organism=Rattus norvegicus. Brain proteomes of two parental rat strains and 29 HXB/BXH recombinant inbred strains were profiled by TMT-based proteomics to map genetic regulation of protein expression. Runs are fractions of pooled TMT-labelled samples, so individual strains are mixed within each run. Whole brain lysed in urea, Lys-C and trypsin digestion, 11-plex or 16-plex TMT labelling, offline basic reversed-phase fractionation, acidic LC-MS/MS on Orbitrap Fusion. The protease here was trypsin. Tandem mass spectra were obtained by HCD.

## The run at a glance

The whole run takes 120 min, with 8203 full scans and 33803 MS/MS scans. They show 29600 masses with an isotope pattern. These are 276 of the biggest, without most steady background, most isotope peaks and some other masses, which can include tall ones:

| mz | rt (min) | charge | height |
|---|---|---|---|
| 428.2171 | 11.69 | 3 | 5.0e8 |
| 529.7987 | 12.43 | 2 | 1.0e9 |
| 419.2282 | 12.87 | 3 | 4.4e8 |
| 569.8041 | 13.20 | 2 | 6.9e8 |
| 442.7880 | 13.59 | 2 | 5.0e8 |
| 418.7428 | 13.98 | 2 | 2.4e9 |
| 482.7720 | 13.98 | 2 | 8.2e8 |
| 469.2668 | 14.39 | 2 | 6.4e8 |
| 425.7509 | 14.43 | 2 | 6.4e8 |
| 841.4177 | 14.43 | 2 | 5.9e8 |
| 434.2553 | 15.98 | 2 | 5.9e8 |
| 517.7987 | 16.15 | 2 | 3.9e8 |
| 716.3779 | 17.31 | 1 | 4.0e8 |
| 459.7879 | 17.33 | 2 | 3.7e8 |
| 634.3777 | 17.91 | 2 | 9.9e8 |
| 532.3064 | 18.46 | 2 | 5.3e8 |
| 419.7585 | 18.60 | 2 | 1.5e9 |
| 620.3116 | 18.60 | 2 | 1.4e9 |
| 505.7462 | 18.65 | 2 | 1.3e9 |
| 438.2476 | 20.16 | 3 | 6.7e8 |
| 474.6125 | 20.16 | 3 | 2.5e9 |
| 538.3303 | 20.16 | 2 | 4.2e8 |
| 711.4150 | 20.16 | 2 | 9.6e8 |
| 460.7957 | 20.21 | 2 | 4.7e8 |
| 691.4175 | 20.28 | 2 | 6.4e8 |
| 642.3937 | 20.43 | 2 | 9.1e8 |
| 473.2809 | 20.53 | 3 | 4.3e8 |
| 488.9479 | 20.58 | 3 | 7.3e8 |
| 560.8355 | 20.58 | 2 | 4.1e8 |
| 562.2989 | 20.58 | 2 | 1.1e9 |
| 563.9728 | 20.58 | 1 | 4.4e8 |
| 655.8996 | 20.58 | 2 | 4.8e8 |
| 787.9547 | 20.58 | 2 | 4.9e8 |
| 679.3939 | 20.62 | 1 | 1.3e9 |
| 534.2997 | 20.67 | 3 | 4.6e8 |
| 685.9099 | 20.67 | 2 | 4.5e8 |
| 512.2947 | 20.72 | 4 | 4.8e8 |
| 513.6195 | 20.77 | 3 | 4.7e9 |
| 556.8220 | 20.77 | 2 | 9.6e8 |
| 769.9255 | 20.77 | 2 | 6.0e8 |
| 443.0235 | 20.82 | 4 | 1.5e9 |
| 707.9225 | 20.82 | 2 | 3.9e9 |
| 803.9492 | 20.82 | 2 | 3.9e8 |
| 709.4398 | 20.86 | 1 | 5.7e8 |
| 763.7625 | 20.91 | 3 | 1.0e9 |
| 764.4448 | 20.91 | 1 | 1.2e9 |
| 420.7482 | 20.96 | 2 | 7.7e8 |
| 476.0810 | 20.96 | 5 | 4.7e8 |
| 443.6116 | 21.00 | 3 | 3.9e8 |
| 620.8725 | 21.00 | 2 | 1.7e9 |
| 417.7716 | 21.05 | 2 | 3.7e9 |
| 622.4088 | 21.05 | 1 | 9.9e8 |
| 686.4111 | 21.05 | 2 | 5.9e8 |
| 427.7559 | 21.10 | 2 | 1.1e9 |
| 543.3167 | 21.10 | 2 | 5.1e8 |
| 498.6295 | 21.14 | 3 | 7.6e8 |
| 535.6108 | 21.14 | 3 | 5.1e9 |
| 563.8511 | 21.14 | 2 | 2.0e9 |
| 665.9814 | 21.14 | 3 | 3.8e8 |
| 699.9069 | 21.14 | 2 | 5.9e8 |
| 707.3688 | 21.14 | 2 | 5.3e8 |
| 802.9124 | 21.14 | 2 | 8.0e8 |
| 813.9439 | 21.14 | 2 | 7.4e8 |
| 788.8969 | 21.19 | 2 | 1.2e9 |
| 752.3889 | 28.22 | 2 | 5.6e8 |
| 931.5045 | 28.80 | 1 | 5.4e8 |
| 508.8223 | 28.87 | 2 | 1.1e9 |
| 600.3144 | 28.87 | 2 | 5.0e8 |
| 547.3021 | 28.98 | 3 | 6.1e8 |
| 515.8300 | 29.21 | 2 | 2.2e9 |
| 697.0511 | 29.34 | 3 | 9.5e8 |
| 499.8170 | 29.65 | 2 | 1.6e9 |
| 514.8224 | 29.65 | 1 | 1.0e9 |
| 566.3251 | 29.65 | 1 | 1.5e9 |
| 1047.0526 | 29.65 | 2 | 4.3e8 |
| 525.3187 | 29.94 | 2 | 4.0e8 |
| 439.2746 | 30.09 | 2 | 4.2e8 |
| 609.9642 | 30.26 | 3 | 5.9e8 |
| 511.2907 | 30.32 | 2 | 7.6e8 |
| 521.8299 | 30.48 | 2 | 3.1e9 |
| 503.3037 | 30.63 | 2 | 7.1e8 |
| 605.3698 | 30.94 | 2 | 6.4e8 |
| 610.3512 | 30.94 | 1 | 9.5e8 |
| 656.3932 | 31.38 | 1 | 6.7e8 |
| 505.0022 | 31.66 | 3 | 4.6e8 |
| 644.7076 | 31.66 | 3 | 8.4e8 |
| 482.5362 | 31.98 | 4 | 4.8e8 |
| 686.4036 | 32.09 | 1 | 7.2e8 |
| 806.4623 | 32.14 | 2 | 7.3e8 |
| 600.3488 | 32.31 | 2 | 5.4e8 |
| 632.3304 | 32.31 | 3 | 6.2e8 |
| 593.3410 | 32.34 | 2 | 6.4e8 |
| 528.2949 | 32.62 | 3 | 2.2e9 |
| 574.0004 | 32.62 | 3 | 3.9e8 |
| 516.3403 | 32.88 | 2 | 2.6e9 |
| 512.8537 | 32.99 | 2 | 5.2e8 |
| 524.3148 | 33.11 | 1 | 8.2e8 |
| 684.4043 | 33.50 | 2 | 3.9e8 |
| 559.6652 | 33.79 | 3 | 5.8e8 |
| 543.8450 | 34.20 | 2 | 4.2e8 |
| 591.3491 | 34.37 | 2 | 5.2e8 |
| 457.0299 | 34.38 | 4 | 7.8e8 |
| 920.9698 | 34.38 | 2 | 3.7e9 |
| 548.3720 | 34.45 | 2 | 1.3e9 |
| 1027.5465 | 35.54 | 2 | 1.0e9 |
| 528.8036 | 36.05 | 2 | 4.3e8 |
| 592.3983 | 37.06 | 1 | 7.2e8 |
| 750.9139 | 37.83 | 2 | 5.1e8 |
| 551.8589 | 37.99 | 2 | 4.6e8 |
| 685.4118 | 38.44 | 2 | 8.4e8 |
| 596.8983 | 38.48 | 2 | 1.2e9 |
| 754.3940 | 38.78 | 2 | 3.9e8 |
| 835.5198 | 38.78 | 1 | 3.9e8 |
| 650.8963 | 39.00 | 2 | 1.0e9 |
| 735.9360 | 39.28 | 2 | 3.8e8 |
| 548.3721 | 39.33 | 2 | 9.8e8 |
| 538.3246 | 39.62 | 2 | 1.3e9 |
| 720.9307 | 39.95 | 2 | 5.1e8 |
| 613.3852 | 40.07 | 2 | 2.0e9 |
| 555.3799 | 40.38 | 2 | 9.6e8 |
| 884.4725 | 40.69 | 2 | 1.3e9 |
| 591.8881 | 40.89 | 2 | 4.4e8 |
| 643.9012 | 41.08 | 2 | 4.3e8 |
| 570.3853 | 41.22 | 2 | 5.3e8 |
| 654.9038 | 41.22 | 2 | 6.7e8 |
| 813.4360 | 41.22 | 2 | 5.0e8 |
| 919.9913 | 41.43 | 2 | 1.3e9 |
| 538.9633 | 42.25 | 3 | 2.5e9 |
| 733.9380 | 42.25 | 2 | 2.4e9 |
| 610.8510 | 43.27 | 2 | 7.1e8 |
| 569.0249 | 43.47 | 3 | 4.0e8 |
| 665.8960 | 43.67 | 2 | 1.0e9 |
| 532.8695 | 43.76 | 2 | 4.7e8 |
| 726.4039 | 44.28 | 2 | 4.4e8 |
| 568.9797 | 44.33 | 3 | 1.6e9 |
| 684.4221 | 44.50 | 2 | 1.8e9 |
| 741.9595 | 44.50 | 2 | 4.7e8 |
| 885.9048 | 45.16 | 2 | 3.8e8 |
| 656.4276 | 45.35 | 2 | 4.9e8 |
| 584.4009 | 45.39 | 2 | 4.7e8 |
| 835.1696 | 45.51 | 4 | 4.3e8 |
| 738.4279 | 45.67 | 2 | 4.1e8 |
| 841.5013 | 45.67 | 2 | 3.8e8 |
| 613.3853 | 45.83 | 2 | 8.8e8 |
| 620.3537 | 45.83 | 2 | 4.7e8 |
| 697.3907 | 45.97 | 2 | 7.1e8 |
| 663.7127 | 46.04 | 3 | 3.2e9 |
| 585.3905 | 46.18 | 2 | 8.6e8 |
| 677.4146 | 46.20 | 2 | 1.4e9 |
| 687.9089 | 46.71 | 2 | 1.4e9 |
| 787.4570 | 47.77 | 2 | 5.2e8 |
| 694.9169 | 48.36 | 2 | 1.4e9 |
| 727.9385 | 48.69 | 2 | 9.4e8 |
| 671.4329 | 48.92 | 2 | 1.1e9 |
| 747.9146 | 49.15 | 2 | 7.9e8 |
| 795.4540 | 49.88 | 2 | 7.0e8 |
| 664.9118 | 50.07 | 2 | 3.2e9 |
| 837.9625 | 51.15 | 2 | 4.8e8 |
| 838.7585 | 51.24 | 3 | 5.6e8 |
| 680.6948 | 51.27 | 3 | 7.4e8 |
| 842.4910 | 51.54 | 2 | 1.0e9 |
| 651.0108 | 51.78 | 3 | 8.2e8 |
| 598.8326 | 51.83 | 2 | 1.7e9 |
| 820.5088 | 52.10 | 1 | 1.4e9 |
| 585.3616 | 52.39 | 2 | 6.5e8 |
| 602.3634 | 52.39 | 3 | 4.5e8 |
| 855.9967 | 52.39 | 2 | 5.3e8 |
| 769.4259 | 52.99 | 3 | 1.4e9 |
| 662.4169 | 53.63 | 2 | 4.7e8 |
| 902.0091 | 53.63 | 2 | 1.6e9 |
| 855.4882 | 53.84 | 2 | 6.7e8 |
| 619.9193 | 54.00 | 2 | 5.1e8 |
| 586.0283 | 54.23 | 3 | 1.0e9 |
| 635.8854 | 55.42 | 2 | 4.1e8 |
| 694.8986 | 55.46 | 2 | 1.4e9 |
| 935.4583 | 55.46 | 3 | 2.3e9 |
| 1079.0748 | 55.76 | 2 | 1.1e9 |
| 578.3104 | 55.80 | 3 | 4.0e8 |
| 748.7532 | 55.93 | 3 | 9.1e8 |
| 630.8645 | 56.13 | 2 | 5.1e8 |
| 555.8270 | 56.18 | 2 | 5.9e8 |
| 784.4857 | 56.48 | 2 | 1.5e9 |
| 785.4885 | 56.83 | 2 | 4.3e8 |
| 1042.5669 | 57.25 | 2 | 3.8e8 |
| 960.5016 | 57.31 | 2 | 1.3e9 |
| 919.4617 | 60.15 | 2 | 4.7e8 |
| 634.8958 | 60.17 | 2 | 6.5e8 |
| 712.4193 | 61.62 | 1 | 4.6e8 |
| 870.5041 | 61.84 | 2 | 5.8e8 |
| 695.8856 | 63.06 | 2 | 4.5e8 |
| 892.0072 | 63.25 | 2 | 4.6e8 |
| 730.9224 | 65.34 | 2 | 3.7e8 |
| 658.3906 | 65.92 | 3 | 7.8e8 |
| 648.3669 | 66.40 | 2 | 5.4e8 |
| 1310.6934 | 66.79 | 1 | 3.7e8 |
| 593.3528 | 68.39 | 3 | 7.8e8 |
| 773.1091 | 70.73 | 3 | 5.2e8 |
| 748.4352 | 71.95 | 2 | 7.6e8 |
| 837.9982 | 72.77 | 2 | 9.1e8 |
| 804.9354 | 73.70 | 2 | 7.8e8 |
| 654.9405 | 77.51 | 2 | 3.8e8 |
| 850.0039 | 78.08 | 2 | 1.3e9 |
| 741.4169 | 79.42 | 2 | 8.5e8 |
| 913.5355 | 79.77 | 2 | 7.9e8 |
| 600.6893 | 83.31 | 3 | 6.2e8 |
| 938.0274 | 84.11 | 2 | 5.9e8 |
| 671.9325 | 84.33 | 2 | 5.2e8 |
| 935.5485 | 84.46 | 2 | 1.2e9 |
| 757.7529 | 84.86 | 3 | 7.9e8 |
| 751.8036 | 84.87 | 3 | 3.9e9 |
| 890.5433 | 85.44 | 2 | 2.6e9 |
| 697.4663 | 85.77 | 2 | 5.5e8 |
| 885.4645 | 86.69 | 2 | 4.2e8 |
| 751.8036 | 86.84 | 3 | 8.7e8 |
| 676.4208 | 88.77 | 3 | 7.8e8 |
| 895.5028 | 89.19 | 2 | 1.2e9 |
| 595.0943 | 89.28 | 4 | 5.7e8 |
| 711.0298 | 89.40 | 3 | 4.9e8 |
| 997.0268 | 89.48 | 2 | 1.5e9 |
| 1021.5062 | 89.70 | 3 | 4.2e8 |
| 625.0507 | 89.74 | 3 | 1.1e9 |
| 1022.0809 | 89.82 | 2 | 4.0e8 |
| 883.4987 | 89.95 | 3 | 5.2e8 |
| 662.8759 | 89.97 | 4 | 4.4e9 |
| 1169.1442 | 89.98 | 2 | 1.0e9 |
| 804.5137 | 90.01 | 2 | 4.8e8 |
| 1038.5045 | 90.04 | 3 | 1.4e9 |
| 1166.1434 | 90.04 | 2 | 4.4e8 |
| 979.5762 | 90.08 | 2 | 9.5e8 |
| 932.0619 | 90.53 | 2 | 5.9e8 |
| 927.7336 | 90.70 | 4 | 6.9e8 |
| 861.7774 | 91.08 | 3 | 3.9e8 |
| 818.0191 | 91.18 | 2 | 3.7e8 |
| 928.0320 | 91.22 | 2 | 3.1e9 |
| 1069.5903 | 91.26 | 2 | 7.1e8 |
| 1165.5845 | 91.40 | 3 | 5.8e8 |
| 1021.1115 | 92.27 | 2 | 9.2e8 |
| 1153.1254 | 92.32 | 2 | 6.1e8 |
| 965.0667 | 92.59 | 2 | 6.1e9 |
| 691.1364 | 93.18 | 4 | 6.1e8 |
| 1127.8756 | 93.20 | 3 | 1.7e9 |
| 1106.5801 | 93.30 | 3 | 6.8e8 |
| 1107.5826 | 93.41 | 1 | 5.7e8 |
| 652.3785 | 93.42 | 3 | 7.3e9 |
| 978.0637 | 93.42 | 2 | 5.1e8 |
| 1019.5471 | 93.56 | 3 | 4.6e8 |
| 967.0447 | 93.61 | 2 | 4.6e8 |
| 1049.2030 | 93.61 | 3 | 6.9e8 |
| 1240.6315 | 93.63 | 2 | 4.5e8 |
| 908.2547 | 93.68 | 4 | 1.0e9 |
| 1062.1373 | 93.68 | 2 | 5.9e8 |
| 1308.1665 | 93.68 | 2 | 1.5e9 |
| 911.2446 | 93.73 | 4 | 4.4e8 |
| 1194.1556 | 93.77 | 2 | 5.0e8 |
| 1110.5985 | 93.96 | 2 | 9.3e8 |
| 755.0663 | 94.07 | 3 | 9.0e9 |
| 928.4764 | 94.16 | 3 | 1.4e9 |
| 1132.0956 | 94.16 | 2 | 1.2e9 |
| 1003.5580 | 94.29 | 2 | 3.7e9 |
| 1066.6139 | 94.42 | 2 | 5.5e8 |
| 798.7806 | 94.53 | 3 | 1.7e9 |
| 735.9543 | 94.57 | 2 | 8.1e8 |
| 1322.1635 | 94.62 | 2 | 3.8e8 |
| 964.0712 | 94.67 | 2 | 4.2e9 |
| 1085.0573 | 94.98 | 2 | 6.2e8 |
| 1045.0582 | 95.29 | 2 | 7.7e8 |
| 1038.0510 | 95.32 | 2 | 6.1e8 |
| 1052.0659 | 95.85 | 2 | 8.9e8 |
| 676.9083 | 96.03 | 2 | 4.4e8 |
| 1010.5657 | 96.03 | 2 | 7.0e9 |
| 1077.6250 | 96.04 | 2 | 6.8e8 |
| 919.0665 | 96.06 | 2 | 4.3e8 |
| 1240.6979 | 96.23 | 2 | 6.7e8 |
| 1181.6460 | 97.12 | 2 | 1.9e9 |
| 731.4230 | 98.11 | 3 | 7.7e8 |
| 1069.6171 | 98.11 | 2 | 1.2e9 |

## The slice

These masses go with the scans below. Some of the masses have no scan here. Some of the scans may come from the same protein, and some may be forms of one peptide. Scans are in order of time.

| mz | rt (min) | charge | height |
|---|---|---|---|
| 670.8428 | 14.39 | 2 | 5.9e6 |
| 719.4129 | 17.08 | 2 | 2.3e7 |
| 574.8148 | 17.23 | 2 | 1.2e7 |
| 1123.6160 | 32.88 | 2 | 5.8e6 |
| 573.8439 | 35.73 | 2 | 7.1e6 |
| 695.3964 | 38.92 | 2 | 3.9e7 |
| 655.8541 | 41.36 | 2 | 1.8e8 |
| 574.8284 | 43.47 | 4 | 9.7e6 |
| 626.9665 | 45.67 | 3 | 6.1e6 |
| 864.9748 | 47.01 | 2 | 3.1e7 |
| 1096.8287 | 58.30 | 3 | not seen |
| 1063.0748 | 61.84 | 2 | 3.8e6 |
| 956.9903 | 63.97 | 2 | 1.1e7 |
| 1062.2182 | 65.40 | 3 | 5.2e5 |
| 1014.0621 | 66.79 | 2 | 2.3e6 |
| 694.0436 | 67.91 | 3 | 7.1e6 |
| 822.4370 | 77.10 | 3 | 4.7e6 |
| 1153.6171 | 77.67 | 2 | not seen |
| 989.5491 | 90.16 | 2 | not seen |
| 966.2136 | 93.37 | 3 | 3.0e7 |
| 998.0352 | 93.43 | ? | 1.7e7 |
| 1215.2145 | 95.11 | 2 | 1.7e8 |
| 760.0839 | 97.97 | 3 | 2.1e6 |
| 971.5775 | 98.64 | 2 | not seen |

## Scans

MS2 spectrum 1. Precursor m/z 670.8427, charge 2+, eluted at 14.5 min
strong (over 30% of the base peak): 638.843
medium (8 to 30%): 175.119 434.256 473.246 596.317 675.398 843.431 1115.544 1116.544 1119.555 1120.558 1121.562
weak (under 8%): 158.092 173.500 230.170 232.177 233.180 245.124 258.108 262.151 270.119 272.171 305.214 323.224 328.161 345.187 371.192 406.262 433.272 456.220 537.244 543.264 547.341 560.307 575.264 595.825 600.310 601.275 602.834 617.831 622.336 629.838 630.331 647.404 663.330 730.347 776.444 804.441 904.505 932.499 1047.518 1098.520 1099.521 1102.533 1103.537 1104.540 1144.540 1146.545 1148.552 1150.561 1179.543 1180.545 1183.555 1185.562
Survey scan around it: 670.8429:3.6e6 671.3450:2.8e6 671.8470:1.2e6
Peptide call: (+304.21)-ELQEQM(+15.99)SR
ID confidence: 0.99
Peaks accounted for: 158.092 [y1-NH3], 175.119 [y1], 245.124 [y2-NH3], 262.151 [y2], 305.214 [intact tag], 345.187 [y3-CH4SO], 406.262 [a1], 434.256 [b1], 473.246 [y4-CH4SO], 537.244 [y4], 547.341 [b2], 638.843 [prec-CH4SO++], 647.404 [a3], 675.398 [b3], 730.347 [y6-CH4SO], 776.444 [a4], 804.441 [b4], 843.431 [y7-CH4SO], 904.505 [a5], 932.499 [b5], 1148.552 [b7-H2O]

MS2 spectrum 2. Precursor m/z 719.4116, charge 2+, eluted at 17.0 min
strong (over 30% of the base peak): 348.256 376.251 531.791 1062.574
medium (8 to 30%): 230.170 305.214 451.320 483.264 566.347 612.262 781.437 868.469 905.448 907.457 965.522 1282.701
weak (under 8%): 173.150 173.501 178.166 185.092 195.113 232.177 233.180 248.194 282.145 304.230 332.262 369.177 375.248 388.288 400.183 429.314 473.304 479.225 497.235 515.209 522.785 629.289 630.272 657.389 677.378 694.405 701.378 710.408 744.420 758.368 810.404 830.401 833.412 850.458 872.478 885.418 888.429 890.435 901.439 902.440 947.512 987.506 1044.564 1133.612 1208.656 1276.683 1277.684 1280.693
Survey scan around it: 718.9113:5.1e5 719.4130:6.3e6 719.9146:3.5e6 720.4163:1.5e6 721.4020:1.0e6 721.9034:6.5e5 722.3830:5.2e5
Peptide call: (+304.21)-APPSSQDK(+304.21)
ID confidence: 0.99
Peaks accounted for: 185.092 [internal PS], 195.113 [internal PP], 282.145 [internal PPS], 305.214 [intact tag], 348.256 [a1], 369.177 [internal PPSS], 376.251 [b1], 400.183 [internal PSSQ], 451.320 [y1], 473.304 [b2], 483.264 [y6++], 497.235 [internal PPSSQ], 515.209 [internal PSSQD], 522.785 [y7-H2O++], 531.791 [y7++], 566.347 [y2], 612.262 [internal PPSSQD], 657.389 [b4], 677.378 [y3-NH3], 694.405 [y3], 710.408 [prec-H2O++], 744.420 [b5], 781.437 [y4], 850.458 [y5-H2O], 868.469 [y5], 872.478 [b6], 947.512 [y6-H2O], 965.522 [y6], 987.506 [b7], 1044.564 [y7-H2O], 1062.574 [y7]

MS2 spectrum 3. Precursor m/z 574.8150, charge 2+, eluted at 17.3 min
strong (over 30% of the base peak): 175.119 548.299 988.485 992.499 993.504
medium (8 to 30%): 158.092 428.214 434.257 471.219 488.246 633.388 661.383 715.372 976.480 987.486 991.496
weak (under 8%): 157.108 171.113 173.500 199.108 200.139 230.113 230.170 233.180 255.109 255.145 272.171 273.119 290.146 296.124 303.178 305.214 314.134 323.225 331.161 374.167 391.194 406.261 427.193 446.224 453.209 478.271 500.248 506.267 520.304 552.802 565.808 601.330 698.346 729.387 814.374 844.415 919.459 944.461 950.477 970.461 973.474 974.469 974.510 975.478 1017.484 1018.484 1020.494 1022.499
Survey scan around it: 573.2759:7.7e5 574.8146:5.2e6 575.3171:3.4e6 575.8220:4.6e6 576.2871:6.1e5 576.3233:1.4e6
Peptide call: (+304.21)-ENIPTDR
ID confidence: 0.99
Peaks accounted for: 157.108 [y1-H2O], 158.092 [y1-NH3], 171.113 [internal PT-CO], 175.119 [y1], 199.108 [internal PT], 273.119 [y2-NH3], 290.146 [y2], 296.124 [internal PTD-H2O], 305.214 [intact tag], 314.134 [internal PTD], 374.167 [y3-NH3], 391.194 [y3], 406.261 [a1], 434.257 [b1], 471.219 [y4-NH3], 488.246 [y4], 520.304 [a2], 548.299 [b2], 565.808 [prec-H2O++], 601.330 [y5], 633.388 [a3], 661.383 [b3], 698.346 [y6-NH3], 715.372 [y6], 974.510 [b6]

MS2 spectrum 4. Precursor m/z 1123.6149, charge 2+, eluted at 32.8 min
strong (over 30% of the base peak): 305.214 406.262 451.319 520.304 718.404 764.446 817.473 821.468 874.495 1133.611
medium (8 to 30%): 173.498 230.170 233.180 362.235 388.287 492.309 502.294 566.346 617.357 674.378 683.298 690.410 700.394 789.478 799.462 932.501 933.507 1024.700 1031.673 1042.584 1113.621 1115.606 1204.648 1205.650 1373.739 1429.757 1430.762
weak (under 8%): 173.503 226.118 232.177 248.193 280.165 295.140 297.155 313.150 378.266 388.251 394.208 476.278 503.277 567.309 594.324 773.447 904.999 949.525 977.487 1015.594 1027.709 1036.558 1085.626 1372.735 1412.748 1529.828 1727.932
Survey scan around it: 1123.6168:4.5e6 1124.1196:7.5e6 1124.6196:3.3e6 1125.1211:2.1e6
Peptide call: (+304.21)-TNPTVGPAAPSQGPTDK(+304.21)
ID confidence: 0.99
Peaks accounted for: 226.118 [internal GPA], 295.140 [internal NPT-H2O], 297.155 [internal GPAA], 305.214 [intact tag], 313.150 [internal NPT], 378.266 [a1], 406.262 [b1], 451.319 [y1], 492.309 [a2], 502.294 [b2-H2O], 503.277 [b2-NH3], 520.304 [b2], 566.346 [y2], 567.309 [y8++], 617.357 [b3], 690.410 [a4], 700.394 [b4-H2O], 718.404 [b4], 764.446 [y4], 789.478 [a5], 799.462 [b5-H2O], 817.473 [b5], 821.468 [y5], 874.495 [b6], 932.501 [y6-NH3], 949.525 [y6], 1036.558 [y7], 1042.584 [b8], 1085.626 [a9], 1113.621 [b9], 1115.606 [y8-H2O], 1133.611 [y8], 1204.648 [y9], 1205.650 [y9 13C], 1372.735 [y11], 1373.739 [y11 13C], 1429.757 [y12]

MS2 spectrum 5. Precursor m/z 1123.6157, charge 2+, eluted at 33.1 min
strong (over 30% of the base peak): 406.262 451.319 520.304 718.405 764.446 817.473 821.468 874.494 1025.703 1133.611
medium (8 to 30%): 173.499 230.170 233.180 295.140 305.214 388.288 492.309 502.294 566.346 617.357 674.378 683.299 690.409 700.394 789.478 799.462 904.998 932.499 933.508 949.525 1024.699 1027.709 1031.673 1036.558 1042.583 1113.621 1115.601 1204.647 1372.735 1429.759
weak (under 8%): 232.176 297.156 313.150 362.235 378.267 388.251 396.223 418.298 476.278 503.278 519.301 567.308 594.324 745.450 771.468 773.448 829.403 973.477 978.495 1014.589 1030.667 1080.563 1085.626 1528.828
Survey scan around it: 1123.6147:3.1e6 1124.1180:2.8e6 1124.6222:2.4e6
Same precursor as scan 4 and at about the same time. Recurring here: scan 4's y5, y6, y7, y8, y8++, y9, y11 and y12.
Peptide call: (+304.21)-TNPTVGPAAPSQGPTDK(+304.21)
ID confidence: 0.99
Peaks accounted for: 295.140 [internal NPT-H2O], 297.156 [internal GPAA], 305.214 [intact tag], 313.150 [internal NPT], 378.267 [a1], 406.262 [b1], 451.319 [y1], 492.309 [a2], 502.294 [b2-H2O], 503.278 [b2-NH3], 520.304 [b2], 566.346 [y2], 567.308 [y8++], 617.357 [b3], 690.409 [a4], 700.394 [b4-H2O], 718.405 [b4], 764.446 [y4], 789.478 [a5], 799.462 [b5-H2O], 817.473 [b5], 821.468 [y5], 874.494 [b6], 932.499 [y6-NH3], 933.508 [y6-NH3 13C], 949.525 [y6], 1014.589 [a8], 1036.558 [y7], 1042.583 [b8], 1085.626 [a9], 1113.621 [b9], 1115.601 [y8-H2O], 1133.611 [y8], 1204.647 [y9], 1372.735 [y11], 1429.759 [y12], 1528.828 [y13]

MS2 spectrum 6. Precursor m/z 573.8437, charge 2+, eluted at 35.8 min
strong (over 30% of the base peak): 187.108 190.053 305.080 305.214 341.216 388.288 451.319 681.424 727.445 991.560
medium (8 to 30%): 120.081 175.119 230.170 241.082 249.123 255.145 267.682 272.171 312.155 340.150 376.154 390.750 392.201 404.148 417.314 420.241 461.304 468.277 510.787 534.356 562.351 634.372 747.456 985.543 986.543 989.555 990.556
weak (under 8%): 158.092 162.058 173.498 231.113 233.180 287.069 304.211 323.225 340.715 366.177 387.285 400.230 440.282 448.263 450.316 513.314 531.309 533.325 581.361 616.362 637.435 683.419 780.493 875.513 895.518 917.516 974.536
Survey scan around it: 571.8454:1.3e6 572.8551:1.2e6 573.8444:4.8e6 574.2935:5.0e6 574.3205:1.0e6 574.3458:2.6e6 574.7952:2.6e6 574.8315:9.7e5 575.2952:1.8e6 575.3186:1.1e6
Peptide call: (+304.21)-DLTLQPR
ID confidence: 0.99
Peaks accounted for: 158.092 [y1-NH3], 175.119 [y1], 255.145 [y2-NH3], 272.171 [y2], 305.214 [intact tag], 400.230 [y3], 420.241 [b1], 513.314 [y4], 533.325 [b2], 616.362 [b3-H2O], 634.372 [b3], 727.445 [y6], 747.456 [b4], 875.513 [b5]

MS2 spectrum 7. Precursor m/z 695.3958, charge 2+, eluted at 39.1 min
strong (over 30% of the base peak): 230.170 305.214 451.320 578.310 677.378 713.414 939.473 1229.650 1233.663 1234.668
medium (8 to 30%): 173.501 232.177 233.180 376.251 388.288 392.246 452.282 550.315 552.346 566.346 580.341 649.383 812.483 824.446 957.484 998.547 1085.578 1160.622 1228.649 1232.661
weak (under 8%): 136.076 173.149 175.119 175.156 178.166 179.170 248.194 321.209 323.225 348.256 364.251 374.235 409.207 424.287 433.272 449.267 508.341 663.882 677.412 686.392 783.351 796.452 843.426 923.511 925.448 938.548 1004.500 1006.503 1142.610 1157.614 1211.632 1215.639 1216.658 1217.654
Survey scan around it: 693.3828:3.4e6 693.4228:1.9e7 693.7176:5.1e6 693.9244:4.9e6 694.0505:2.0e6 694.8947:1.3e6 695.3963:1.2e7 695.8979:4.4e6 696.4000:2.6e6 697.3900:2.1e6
Peptide call: (+304.21)-SGEVFDK(+304.21)
ID confidence: 0.99
Peaks accounted for: 305.214 [intact tag], 364.251 [a1], 392.246 [b1], 449.267 [b2], 451.320 [y1], 550.315 [a3], 566.346 [y2], 578.310 [b3], 649.383 [a4], 677.378 [b4], 686.392 [prec-H2O++], 713.414 [y3], 796.452 [a5], 812.483 [y4], 824.446 [b5], 923.511 [y5-H2O], 939.473 [b6], 998.547 [y6]

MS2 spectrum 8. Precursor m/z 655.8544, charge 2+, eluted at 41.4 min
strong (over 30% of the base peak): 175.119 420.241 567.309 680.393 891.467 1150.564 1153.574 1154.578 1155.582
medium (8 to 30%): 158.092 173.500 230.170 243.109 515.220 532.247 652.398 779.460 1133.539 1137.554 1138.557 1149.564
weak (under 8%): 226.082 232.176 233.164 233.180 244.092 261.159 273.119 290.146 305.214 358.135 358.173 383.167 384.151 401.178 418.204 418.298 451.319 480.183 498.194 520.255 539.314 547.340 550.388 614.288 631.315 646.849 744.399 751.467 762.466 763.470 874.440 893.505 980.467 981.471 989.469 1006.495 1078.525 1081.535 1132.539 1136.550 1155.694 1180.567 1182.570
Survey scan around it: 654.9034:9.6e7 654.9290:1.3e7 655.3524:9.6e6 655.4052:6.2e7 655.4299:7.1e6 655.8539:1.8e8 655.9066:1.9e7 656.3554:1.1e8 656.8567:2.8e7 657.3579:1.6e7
Peptide call: (+304.21)-DFLVNQDR
ID confidence: 0.99
Peaks accounted for: 158.092 [y1-NH3], 175.119 [y1], 233.164 [internal FL-CO], 243.109 [internal NQ], 244.092 [internal QD], 261.159 [internal FL], 273.119 [y2-NH3], 290.146 [y2], 305.214 [intact tag], 358.135 [internal NQD], 401.178 [y3-NH3], 418.204 [y3], 420.241 [b1], 515.220 [y4-NH3], 532.247 [y4], 539.314 [a2], 567.309 [b2], 614.288 [y5-NH3], 631.315 [y5], 646.849 [prec-H2O++], 652.398 [a3], 680.393 [b3], 744.399 [y6], 751.467 [a4], 779.460 [b4], 874.440 [y7-NH3], 891.467 [y7], 893.505 [b5]

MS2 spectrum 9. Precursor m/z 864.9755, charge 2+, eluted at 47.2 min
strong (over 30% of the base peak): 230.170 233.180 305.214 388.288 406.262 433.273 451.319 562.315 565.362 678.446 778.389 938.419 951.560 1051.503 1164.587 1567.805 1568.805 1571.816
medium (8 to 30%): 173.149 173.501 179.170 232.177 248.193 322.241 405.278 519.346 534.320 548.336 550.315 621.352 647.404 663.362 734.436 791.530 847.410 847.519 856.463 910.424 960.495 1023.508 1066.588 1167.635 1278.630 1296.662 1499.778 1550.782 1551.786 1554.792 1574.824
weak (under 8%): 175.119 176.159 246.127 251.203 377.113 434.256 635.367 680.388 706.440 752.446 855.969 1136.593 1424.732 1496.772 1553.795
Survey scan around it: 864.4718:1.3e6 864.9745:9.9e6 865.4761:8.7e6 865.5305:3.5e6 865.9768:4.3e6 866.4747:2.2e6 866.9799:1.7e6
Peptide call: (+304.21)-QETDC(+57.02)LLNK(+304.21)
ID confidence: 0.99
Peaks accounted for: 305.214 [intact tag], 377.113 [internal TDC(+57.02)], 405.278 [a1], 433.273 [b1], 451.319 [y1], 534.320 [a2], 548.336 [y2-NH3], 562.315 [b2], 565.362 [y2], 635.367 [a3], 663.362 [b3], 678.446 [y3], 778.389 [b4], 791.530 [y4], 855.969 [prec-H2O++], 856.463 [prec-NH3++], 910.424 [a5], 938.419 [b5], 951.560 [y5], 1023.508 [a6], 1051.503 [b6], 1066.588 [y6], 1136.593 [a7], 1164.587 [b7], 1167.635 [y7], 1278.630 [b8]

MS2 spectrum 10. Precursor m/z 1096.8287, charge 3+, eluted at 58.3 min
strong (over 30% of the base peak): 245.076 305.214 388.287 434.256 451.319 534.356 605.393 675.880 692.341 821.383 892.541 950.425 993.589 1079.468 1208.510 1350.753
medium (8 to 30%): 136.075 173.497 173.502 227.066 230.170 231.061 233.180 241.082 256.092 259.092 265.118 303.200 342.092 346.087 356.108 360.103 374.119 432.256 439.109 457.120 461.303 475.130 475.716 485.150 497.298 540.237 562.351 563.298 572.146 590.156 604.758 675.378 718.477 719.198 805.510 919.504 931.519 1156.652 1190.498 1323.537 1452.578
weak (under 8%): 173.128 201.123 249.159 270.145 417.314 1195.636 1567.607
Peptide call: (+304.21)-EEEEEEEDEDDDASLYTSSLAM(+15.99)K(+304.21)
ID confidence: 0.99
Peaks accounted for: 136.075 [immonium Y], 305.214 [intact tag], 342.092 [internal DED-H2O], 346.087 [internal DDD], 356.108 [internal EED-H2O], 360.103 [internal DED], 374.119 [internal EED], 434.256 [b1], 451.319 [y1], 475.130 [internal DEDD], 534.356 [y2-CH4SO], 563.298 [b2], 605.393 [y3-CH4SO], 692.341 [b3], 718.477 [y4-CH4SO], 805.510 [y5-CH4SO], 821.383 [b4], 892.541 [y6-CH4SO], 950.425 [b5], 993.589 [y7-CH4SO], 1079.468 [b6], 1156.652 [y8-CH4SO], 1190.498 [b7-H2O], 1208.510 [b7], 1323.537 [b8], 1452.578 [b9], 1567.607 [b10]

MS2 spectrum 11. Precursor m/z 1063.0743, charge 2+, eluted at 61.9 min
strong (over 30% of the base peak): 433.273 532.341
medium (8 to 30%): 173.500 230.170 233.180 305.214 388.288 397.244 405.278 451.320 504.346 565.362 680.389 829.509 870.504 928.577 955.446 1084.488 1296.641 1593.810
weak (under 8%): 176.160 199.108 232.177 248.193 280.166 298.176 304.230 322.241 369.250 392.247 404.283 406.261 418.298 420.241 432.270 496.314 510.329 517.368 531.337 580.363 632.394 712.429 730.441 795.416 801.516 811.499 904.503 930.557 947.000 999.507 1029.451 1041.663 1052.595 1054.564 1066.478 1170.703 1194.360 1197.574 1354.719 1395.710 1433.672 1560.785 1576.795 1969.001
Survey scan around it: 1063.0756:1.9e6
Peptide call: (+304.21)-QVPTVVIEC(+57.02)DDNK(+304.21)
ID confidence: 0.99
Peaks accounted for: 199.108 [internal PT], 280.166 [internal VPT-H2O], 298.176 [internal VPT], 305.214 [intact tag], 397.244 [internal VPTV], 405.278 [a1], 433.273 [b1], 451.320 [y1], 504.346 [a2], 510.329 [internal PTVVI], 532.341 [b2], 565.362 [y2], 680.389 [y3], 712.429 [b4-H2O], 730.441 [b4], 795.416 [y4], 801.516 [a5], 811.499 [b5-H2O], 829.509 [b5], 928.577 [b6], 955.446 [y5], 1041.663 [b7], 1054.564 [prec-NH3++], 1066.478 [y6-H2O], 1084.488 [y6], 1170.703 [b8], 1197.574 [y7], 1296.641 [y8], 1395.710 [y9], 1560.785 [b11], 1576.795 [y11-NH3], 1593.810 [y11]

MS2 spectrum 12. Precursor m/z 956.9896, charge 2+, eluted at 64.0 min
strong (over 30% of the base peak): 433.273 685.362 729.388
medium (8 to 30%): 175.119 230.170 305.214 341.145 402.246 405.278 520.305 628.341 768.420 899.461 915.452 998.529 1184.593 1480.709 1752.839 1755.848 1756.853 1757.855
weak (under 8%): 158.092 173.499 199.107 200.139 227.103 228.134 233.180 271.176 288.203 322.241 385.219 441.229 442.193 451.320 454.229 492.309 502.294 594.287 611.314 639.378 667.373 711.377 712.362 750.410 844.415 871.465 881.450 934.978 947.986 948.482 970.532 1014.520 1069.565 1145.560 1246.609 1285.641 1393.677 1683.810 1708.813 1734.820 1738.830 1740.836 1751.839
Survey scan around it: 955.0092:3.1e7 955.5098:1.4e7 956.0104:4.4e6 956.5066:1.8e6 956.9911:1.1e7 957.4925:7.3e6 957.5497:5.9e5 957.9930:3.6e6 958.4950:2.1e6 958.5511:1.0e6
Peptide call: (+304.21)-QSFTMVADTPENLR
ID confidence: 0.99
Peaks accounted for: 158.092 [y1-NH3], 175.119 [y1], 199.107 [internal TP], 200.139 [internal NL-CO], 227.103 [internal PE], 228.134 [internal NL], 271.176 [y2-NH3], 288.203 [y2], 305.214 [intact tag], 341.145 [internal PEN], 385.219 [y3-NH3], 402.246 [y3], 405.278 [a1], 433.273 [b1], 442.193 [internal TPEN], 454.229 [internal PENL], 492.309 [a2], 502.294 [b2-H2O], 520.305 [b2], 611.314 [y5-NH3], 628.341 [y5], 639.378 [a3], 667.373 [b3], 711.377 [y6-H2O], 712.362 [y6-NH3], 729.388 [y6], 750.410 [b4-H2O], 768.420 [b4], 844.415 [y7], 871.465 [a5], 881.450 [b5-H2O], 899.461 [b5], 915.452 [y8], 947.986 [prec-H2O++], 948.482 [prec-NH3++], 970.532 [a6], 998.529 [b6], 1014.520 [y9], 1069.565 [b7], 1145.560 [y10], 1184.593 [b8], 1246.609 [y11], 1285.641 [b9], 1393.677 [y12], 1480.709 [y13]

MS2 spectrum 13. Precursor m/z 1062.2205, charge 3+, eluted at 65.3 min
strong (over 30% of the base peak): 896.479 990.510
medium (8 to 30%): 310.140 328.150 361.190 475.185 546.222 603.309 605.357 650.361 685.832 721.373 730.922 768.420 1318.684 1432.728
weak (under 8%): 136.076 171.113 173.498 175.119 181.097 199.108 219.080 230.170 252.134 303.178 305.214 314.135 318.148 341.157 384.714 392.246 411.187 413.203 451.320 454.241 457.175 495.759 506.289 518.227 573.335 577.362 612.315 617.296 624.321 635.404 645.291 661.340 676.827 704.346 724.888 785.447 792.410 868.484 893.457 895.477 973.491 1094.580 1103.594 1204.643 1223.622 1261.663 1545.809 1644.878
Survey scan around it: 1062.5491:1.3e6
Peptide call: (+304.21)-SNVYQPTEM(+15.99)AVVLNGGTIPTAPPSHAGR
ID confidence: 0.99
Peaks accounted for: 136.076 [immonium Y], 171.113 [internal AV], 175.119 [y1], 181.097 [internal PT-H2O], 199.108 [internal PT], 219.080 [internal M(+15.99)A], 303.178 [y3], 305.214 [intact tag], 310.140 [internal PTE-H2O], 318.148 [internal M(+15.99)AV], 328.150 [internal PTE], 361.190 [y7++], 392.246 [b1], 475.185 [internal PTEM(+15.99)], 495.759 [y10++], 506.289 [b2], 546.222 [internal PTEM(+15.99)A], 577.362 [a3], 605.357 [b3], 624.321 [y6], 645.291 [internal PTEM(+15.99)AV], 704.346 [y7-NH3], 721.373 [y7], 768.420 [b4], 792.410 [y8], 868.484 [a5], 893.457 [y9], 896.479 [b5], 973.491 [y10-NH3], 990.510 [y10], 1094.580 [b7], 1103.594 [y11], 1204.643 [y12], 1223.622 [b8], 1261.663 [y13], 1318.684 [y14], 1432.728 [y15], 1545.809 [y16], 1644.878 [y17]

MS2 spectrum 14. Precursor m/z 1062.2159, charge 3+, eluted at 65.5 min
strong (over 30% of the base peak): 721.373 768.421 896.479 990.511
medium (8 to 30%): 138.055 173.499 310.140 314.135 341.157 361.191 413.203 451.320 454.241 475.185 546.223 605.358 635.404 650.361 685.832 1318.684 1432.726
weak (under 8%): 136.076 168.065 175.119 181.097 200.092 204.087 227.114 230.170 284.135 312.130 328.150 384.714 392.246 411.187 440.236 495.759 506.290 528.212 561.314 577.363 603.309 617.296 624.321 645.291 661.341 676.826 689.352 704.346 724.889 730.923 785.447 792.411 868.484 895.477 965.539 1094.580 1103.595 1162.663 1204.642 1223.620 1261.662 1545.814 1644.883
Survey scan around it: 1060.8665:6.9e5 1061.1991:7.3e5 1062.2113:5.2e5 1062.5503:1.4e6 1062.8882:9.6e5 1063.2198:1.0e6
The same precursor as scan 13 and at about the same time. Recurring here: that scan's y10++, y11, y12, y13, y14, y15, y16 and y17.
Peptide call: (+304.21)-SNVYQPTEM(+15.99)AVVLNGGTIPTAPPSHAGR
ID confidence: 0.99
Peaks accounted for: 136.076 [immonium Y], 175.119 [y1], 310.140 [internal PTE-H2O], 328.150 [internal PTE], 361.191 [y7++], 392.246 [b1], 440.236 [y4], 475.185 [internal PTEM(+15.99)], 495.759 [y10++], 506.290 [b2], 546.223 [internal PTEM(+15.99)A], 577.363 [a3], 605.358 [b3], 624.321 [y6], 645.291 [internal PTEM(+15.99)AV], 704.346 [y7-NH3], 721.373 [y7], 768.421 [b4], 792.411 [y8], 868.484 [a5], 896.479 [b5], 990.511 [y10], 1094.580 [b7], 1103.595 [y11], 1204.642 [y12], 1223.620 [b8], 1261.662 [y13], 1318.684 [y14], 1432.726 [y15], 1545.814 [y16], 1644.883 [y17]

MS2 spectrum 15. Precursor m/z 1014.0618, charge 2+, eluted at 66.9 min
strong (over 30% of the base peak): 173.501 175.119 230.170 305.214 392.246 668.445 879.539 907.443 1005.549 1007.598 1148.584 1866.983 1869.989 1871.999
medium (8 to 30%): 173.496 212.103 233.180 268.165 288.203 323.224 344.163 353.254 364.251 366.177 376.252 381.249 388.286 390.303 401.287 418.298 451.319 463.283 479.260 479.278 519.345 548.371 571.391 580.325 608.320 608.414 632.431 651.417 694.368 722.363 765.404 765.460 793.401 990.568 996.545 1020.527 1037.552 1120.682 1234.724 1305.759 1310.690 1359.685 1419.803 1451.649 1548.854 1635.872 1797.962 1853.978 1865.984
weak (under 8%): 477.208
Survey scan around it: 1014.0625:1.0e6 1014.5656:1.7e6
Peptide call: (+304.21)-SSENANIQPNPGLILR
ID confidence: 0.99
Peaks accounted for: 175.119 [y1], 212.103 [internal PN], 268.165 [internal PGL], 288.203 [y2], 305.214 [intact tag], 364.251 [a1], 366.177 [internal PNPG], 381.249 [internal PGLI], 392.246 [b1], 401.287 [y3], 479.260 [internal PNPGL], 479.278 [b2], 571.391 [y5], 580.325 [a3], 608.320 [b3], 651.417 [y6-NH3], 668.445 [y6], 694.368 [a4], 722.363 [b4], 765.404 [a5], 765.460 [y7-NH3], 793.401 [b5], 879.539 [y8], 907.443 [b6], 990.568 [y9-NH3], 1005.549 [prec-NH3++], 1007.598 [y9], 1020.527 [b7], 1120.682 [y10], 1148.584 [b8], 1234.724 [y11], 1305.759 [y12], 1359.685 [b10], 1419.803 [y13], 1548.854 [y14], 1635.872 [y15]

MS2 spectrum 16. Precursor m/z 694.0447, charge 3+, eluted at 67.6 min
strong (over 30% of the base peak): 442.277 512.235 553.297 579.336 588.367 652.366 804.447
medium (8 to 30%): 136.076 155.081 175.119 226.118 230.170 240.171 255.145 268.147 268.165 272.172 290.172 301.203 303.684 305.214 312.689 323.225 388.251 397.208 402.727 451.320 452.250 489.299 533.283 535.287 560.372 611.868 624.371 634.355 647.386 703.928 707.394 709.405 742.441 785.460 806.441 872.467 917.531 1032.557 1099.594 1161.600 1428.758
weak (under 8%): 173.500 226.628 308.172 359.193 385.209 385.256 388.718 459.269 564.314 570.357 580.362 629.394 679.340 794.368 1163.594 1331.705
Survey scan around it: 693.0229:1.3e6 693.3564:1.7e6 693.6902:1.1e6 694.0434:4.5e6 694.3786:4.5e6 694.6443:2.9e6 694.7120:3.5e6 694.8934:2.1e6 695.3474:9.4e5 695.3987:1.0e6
Peptide call: (+304.21)-M(+15.99)TVPGLEDLPQHGLPR
ID confidence: 0.99
Peaks accounted for: 155.081 [internal PG], 175.119 [y1], 226.118 [internal PQ], 255.145 [y2-NH3], 268.165 [internal PGL], 272.172 [y2], 290.172 [y5++], 305.214 [intact tag], 308.172 [internal HGL], 385.256 [y3], 397.208 [internal PGLE], 402.727 [y7++], 442.277 [y4], 452.250 [b1], 459.269 [y8++], 489.299 [b2-CH4SO], 512.235 [internal PGLED], 533.283 [internal PQHGL], 535.287 [b2-H2O], 553.297 [b2], 579.336 [y5], 588.367 [b3-CH4SO], 624.371 [a3], 634.355 [b3-H2O], 652.366 [b3], 707.394 [y6], 742.441 [b5-CH4SO], 804.447 [y7], 806.441 [b5], 917.531 [y8], 1032.557 [y9], 1099.594 [b8-CH4SO], 1161.600 [y10], 1163.594 [b8], 1331.705 [y12], 1428.758 [y13]

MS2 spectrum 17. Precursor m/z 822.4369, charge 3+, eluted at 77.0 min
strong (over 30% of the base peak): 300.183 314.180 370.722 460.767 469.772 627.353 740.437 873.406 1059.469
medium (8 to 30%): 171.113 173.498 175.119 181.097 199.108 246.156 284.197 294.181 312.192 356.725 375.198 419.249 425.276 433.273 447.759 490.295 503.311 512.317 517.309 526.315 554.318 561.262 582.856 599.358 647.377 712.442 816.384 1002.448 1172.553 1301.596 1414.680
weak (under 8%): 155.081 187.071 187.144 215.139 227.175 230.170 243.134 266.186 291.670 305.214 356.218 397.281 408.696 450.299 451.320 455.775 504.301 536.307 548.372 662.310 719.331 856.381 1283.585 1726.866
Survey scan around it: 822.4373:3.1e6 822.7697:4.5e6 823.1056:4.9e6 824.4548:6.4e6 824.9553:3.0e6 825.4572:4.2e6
Peptide call: (+304.21)-QGHLPTILELGEGPGTGEEAR
ID confidence: 0.99
Peaks accounted for: 155.081 [internal GP], 171.113 [internal LG], 175.119 [y1], 181.097 [internal PT-H2O], 187.071 [internal GE], 187.144 [internal TI-CO], 199.108 [internal PT], 215.139 [internal TI], 227.175 [internal IL], 243.134 [internal LE], 246.156 [y2], 294.181 [internal LPT-H2O], 305.214 [intact tag], 312.192 [internal LPT], 314.180 [b3++], 356.218 [internal ILE], 370.722 [b4++], 375.198 [y3], 408.696 [y8++], 419.249 [b5++], 425.276 [internal LPTI], 433.273 [b1], 460.767 [b6-H2O++], 469.772 [b6++], 490.295 [b2], 517.309 [b7-H2O++], 526.315 [b7++], 554.318 [internal PTILE], 561.262 [y5], 582.856 [b8++], 599.358 [a3], 627.353 [b3], 647.377 [b9++], 662.310 [y6], 712.442 [a4], 719.331 [y7], 740.437 [b4], 816.384 [y8], 856.381 [y9-NH3], 873.406 [y9], 1002.448 [y10], 1059.469 [y11], 1172.553 [y12], 1283.585 [y13-H2O], 1301.596 [y13], 1414.680 [y14]

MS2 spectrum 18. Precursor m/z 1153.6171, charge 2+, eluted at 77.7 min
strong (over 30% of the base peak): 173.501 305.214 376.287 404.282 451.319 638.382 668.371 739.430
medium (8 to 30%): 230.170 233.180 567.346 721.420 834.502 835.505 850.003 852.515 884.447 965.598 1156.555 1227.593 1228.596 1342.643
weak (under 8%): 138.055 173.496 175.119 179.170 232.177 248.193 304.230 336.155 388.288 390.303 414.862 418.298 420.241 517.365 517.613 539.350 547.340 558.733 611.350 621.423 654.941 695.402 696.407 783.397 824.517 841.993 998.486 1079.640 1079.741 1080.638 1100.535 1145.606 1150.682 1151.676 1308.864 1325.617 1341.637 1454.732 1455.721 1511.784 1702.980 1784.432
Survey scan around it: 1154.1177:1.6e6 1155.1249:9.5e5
Peptide call: (+304.21)-VYATILNAGTNTDGC(+57.02)K(+304.21)
ID confidence: 0.99
Peaks accounted for: 305.214 [intact tag], 336.155 [internal YAT], 376.287 [a1], 404.282 [b1], 451.319 [y1], 539.350 [a2], 567.346 [b2], 611.350 [y2], 638.382 [b3], 668.371 [y3], 721.420 [b4-H2O], 739.430 [b4], 783.397 [y4], 824.517 [a5], 834.502 [b5-H2O], 835.505 [b5-H2O 13C], 852.515 [b5], 884.447 [y5], 965.598 [b6], 998.486 [y6], 1079.640 [b7], 1080.638 [b7 13C], 1150.682 [b8], 1151.676 [b8 13C], 1156.555 [y8], 1227.593 [y9], 1228.596 [y9 13C], 1341.637 [y10], 1342.643 [y10 13C], 1454.732 [y11]

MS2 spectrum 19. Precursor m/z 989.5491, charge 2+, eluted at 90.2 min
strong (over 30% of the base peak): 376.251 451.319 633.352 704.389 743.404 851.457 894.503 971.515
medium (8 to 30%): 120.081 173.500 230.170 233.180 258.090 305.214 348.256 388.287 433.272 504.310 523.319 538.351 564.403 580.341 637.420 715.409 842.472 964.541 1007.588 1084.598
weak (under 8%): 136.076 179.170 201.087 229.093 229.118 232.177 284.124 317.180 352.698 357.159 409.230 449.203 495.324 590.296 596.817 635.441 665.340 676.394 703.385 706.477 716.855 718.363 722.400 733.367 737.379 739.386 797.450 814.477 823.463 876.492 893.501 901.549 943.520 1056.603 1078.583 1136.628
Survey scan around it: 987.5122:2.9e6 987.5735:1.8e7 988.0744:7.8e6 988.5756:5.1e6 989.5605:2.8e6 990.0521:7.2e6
Peptide call: (+304.21)-AFGYVEIPC(+57.02)VSK(+304.21)
ID confidence: 0.99
Peaks accounted for: 120.081 [immonium F], 136.076 [immonium Y], 229.118 [internal VE], 258.090 [internal PC(+57.02)], 305.214 [intact tag], 348.256 [a1], 357.159 [internal PC(+57.02)V], 376.251 [b1], 449.203 [internal GYVE], 451.319 [y1], 495.324 [a2], 523.319 [b2], 538.351 [y2], 580.341 [b3], 637.420 [y3], 715.409 [a4], 743.404 [b4], 797.450 [y4], 814.477 [a5], 842.472 [b5], 876.492 [y5-H2O], 894.503 [y5], 943.520 [a6], 971.515 [b6], 1007.588 [y6], 1056.603 [a7], 1084.598 [b7], 1136.628 [y7]

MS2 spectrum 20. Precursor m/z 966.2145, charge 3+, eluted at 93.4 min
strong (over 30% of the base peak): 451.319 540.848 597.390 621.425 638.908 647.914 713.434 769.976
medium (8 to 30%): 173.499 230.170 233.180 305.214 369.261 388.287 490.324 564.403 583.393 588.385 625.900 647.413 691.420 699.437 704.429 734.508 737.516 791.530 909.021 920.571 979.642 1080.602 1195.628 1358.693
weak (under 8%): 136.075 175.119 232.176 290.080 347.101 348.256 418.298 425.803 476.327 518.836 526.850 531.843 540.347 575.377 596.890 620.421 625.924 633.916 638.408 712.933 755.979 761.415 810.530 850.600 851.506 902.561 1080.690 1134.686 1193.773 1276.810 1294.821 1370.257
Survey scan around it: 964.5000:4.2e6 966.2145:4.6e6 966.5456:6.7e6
Peptide call: (+304.21)-K(+304.21)IETITMIYDC(+57.02)EGLGLK(+304.21)
ID confidence: 0.99
Peaks accounted for: 136.075 [immonium Y], 290.080 [internal C(+57.02)E], 305.214 [intact tag], 347.101 [internal C(+57.02)EG], 369.261 [b1++], 425.803 [b2++], 451.319 [y1], 490.324 [b3++], 531.843 [b4-H2O++], 540.848 [b4++], 564.403 [y2], 588.385 [b5-H2O++], 597.390 [b5++], 621.425 [y3], 638.908 [b6-H2O++], 647.914 [b6++], 704.429 [b7-H2O++], 713.434 [b7++], 734.508 [y4], 737.516 [b1], 769.976 [b8++], 791.530 [y5], 850.600 [b2], 851.506 [b9++], 902.561 [y6-H2O], 909.021 [b10++], 920.571 [y6], 979.642 [b3], 1080.602 [y7], 1080.690 [b4], 1193.773 [b5], 1195.628 [y8], 1276.810 [b6-H2O], 1294.821 [b6], 1358.693 [y9]

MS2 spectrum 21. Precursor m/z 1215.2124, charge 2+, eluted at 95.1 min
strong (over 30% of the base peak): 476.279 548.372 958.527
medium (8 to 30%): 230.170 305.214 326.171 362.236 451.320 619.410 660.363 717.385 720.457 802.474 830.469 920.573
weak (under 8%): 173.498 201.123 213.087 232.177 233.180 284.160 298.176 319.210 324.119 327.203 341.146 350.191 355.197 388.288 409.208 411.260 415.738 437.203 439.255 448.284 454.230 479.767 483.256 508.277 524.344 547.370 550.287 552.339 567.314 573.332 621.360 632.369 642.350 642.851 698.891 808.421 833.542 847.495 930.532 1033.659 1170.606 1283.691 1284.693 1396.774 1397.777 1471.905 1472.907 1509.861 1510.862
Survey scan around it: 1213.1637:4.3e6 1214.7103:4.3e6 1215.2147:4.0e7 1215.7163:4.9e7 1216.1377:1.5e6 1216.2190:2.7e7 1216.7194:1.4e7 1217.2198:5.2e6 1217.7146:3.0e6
Peptide call: (+304.21)-GNPSGIQPDLLISLTAPK(+304.21)
ID confidence: 0.99
Peaks accounted for: 201.123 [internal IS], 213.087 [internal PD], 305.214 [intact tag], 326.171 [internal PDL], 341.146 [internal QPD], 355.197 [internal PSGI], 362.236 [b1], 439.255 [internal PDLL], 448.284 [a2], 451.320 [y1], 454.230 [internal IQPD], 476.279 [b2], 483.256 [internal PSGIQ], 548.372 [y2], 552.339 [internal PDLLI], 573.332 [b3], 619.410 [y3], 632.369 [a4], 642.350 [b4-H2O], 660.363 [b4], 717.385 [b5], 720.457 [y4], 802.474 [a6], 830.469 [b6], 833.542 [y5], 920.573 [y6], 930.532 [a7], 958.527 [b7], 1033.659 [y7], 1170.606 [b9], 1283.691 [b10], 1284.693 [b10 13C], 1396.774 [b11], 1397.777 [b11 13C], 1471.905 [y11], 1509.861 [b12], 1510.862 [b12 13C]

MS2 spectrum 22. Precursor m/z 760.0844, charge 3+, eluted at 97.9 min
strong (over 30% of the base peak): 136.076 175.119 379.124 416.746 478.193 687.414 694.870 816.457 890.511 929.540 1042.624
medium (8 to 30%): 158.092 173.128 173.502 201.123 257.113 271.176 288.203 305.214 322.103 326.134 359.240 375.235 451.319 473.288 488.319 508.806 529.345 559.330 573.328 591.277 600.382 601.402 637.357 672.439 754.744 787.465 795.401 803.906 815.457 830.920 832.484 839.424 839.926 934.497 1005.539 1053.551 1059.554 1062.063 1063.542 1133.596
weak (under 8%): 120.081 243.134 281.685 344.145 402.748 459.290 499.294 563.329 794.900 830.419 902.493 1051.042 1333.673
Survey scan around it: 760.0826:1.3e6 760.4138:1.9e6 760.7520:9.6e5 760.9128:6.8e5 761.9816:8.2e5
Peptide call: (+304.21)-REIEIAEQDMSALISLR
ID confidence: 0.99
Peaks accounted for: 158.092 [y1-NH3], 175.119 [y1], 271.176 [y2-NH3], 288.203 [y2], 305.214 [intact tag], 375.235 [y3], 416.746 [b4++], 473.288 [b5++], 488.319 [y4], 508.806 [b6++], 573.328 [b7++], 601.402 [y5], 637.357 [b8++], 672.439 [y6], 694.870 [b9++], 794.900 [b11-H2O++], 795.401 [b11-H2O++ 13C], 803.906 [b11++], 815.457 [b4-NH3], 830.419 [b12-H2O++], 830.920 [b12-H2O++ 13C], 832.484 [b4], 839.424 [b12++], 839.926 [b12++ 13C], 890.511 [y8], 1005.539 [y9], 1133.596 [y10], 1333.673 [y12]

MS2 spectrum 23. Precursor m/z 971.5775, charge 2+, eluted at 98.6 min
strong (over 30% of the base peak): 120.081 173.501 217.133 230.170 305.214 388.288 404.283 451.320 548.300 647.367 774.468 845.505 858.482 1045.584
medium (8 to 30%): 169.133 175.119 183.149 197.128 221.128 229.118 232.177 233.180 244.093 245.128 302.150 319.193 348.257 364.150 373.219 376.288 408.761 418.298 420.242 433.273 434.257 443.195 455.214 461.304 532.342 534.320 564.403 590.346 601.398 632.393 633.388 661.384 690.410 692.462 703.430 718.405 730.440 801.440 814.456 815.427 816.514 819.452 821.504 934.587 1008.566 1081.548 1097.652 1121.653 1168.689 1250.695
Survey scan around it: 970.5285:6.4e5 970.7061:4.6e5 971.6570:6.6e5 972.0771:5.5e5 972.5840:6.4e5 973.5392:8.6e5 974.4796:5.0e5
Peptide call: (+304.21)-QDLLAYLEQIK(+304.21)
ID confidence: 0.99
Peaks accounted for: 305.214 [intact tag], 433.273 [b1], 451.320 [y1], 548.300 [b2], 564.403 [y2], 633.388 [a3], 661.384 [b3], 692.462 [y3], 774.468 [b4], 821.504 [y4], 845.505 [b5], 934.587 [y5], 1008.566 [b6], 1097.652 [y6], 1121.653 [b7], 1168.689 [y7], 1250.695 [b8]

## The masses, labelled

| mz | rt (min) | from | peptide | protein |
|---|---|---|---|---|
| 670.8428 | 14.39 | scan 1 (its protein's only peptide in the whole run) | (+304.21)-ELQEQM(+15.99)SR | Bzw1 (rests on one peptide) |
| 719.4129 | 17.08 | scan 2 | (+304.21)-APPSSQDK(+304.21) | Paip1 |
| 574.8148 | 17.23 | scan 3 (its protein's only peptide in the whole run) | (+304.21)-ENIPTDR | Prpf6 (rests on one peptide) |
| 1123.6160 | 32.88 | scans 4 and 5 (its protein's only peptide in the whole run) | (+304.21)-TNPTVGPAAPSQGPTDK(+304.21) | Srgap1 (rests on one peptide) |
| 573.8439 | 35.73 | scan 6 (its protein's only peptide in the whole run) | (+304.21)-DLTLQPR | Rbck1 (rests on one peptide) |
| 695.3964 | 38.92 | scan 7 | (+304.21)-SGEVFDK(+304.21) | Daam2 |
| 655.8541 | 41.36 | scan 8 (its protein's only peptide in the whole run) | (+304.21)-DFLVNQDR | Mesd (rests on one peptide) |
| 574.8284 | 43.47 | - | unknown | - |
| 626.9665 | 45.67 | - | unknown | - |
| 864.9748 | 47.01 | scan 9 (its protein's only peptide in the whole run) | (+304.21)-QETDC(+57.02)LLNK(+304.21) | Sms (rests on one peptide) |
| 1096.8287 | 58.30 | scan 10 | (+304.21)-EEEEEEEDEDDDASLYTSSLAM(+15.99)K(+304.21) | Phactr1 |
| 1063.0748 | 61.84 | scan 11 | (+304.21)-QVPTVVIEC(+57.02)DDNK(+304.21) | Phactr1 |
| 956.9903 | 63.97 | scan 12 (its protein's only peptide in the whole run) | (+304.21)-QSFTMVADTPENLR | Lasp1 (rests on one peptide) |
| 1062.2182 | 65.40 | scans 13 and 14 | (+304.21)-SNVYQPTEM(+15.99)AVVLNGGTIPTAPPSHAGR | Gprc5b |
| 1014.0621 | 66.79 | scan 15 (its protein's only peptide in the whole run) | (+304.21)-SSENANIQPNPGLILR | Med24 (rests on one peptide) |
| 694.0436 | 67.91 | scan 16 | (+304.21)-M(+15.99)TVPGLEDLPQHGLPR | Fasn |
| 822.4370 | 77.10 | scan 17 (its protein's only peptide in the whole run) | (+304.21)-QGHLPTILELGEGPGTGEEAR | Lrrc75a (rests on one peptide) |
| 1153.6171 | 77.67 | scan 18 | (+304.21)-VYATILNAGTNTDGC(+57.02)K(+304.21) | Fasn |
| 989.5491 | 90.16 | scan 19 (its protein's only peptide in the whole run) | (+304.21)-AFGYVEIPC(+57.02)VSK(+304.21) | Ppcdc (rests on one peptide) |
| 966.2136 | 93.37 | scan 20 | (+304.21)-K(+304.21)IETITMIYDC(+57.02)EGLGLK(+304.21) | Sec14l2 |
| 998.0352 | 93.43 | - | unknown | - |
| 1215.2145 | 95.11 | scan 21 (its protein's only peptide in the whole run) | (+304.21)-GNPSGIQPDLLISLTAPK(+304.21) | Naxe (rests on one peptide) |
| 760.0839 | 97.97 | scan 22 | (+304.21)-REIEIAEQDMSALISLR | Ahcyl1 |
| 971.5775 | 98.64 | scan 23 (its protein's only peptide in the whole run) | (+304.21)-QDLLAYLEQIK(+304.21) | Ctnna3 (rests on one peptide) |

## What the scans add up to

- Scans 10 and 11: 2 peptides of Phosphatase and actin regulator 1 (Phactr1, P62024). These scans cover residues 364-376 and 395-417 of its 580 residues.
- Scans 16 and 18: 2 peptides of Fatty acid synthase (Fasn, P12785). These scans cover residues 242-257 and 1160-1175 of its 2505 residues.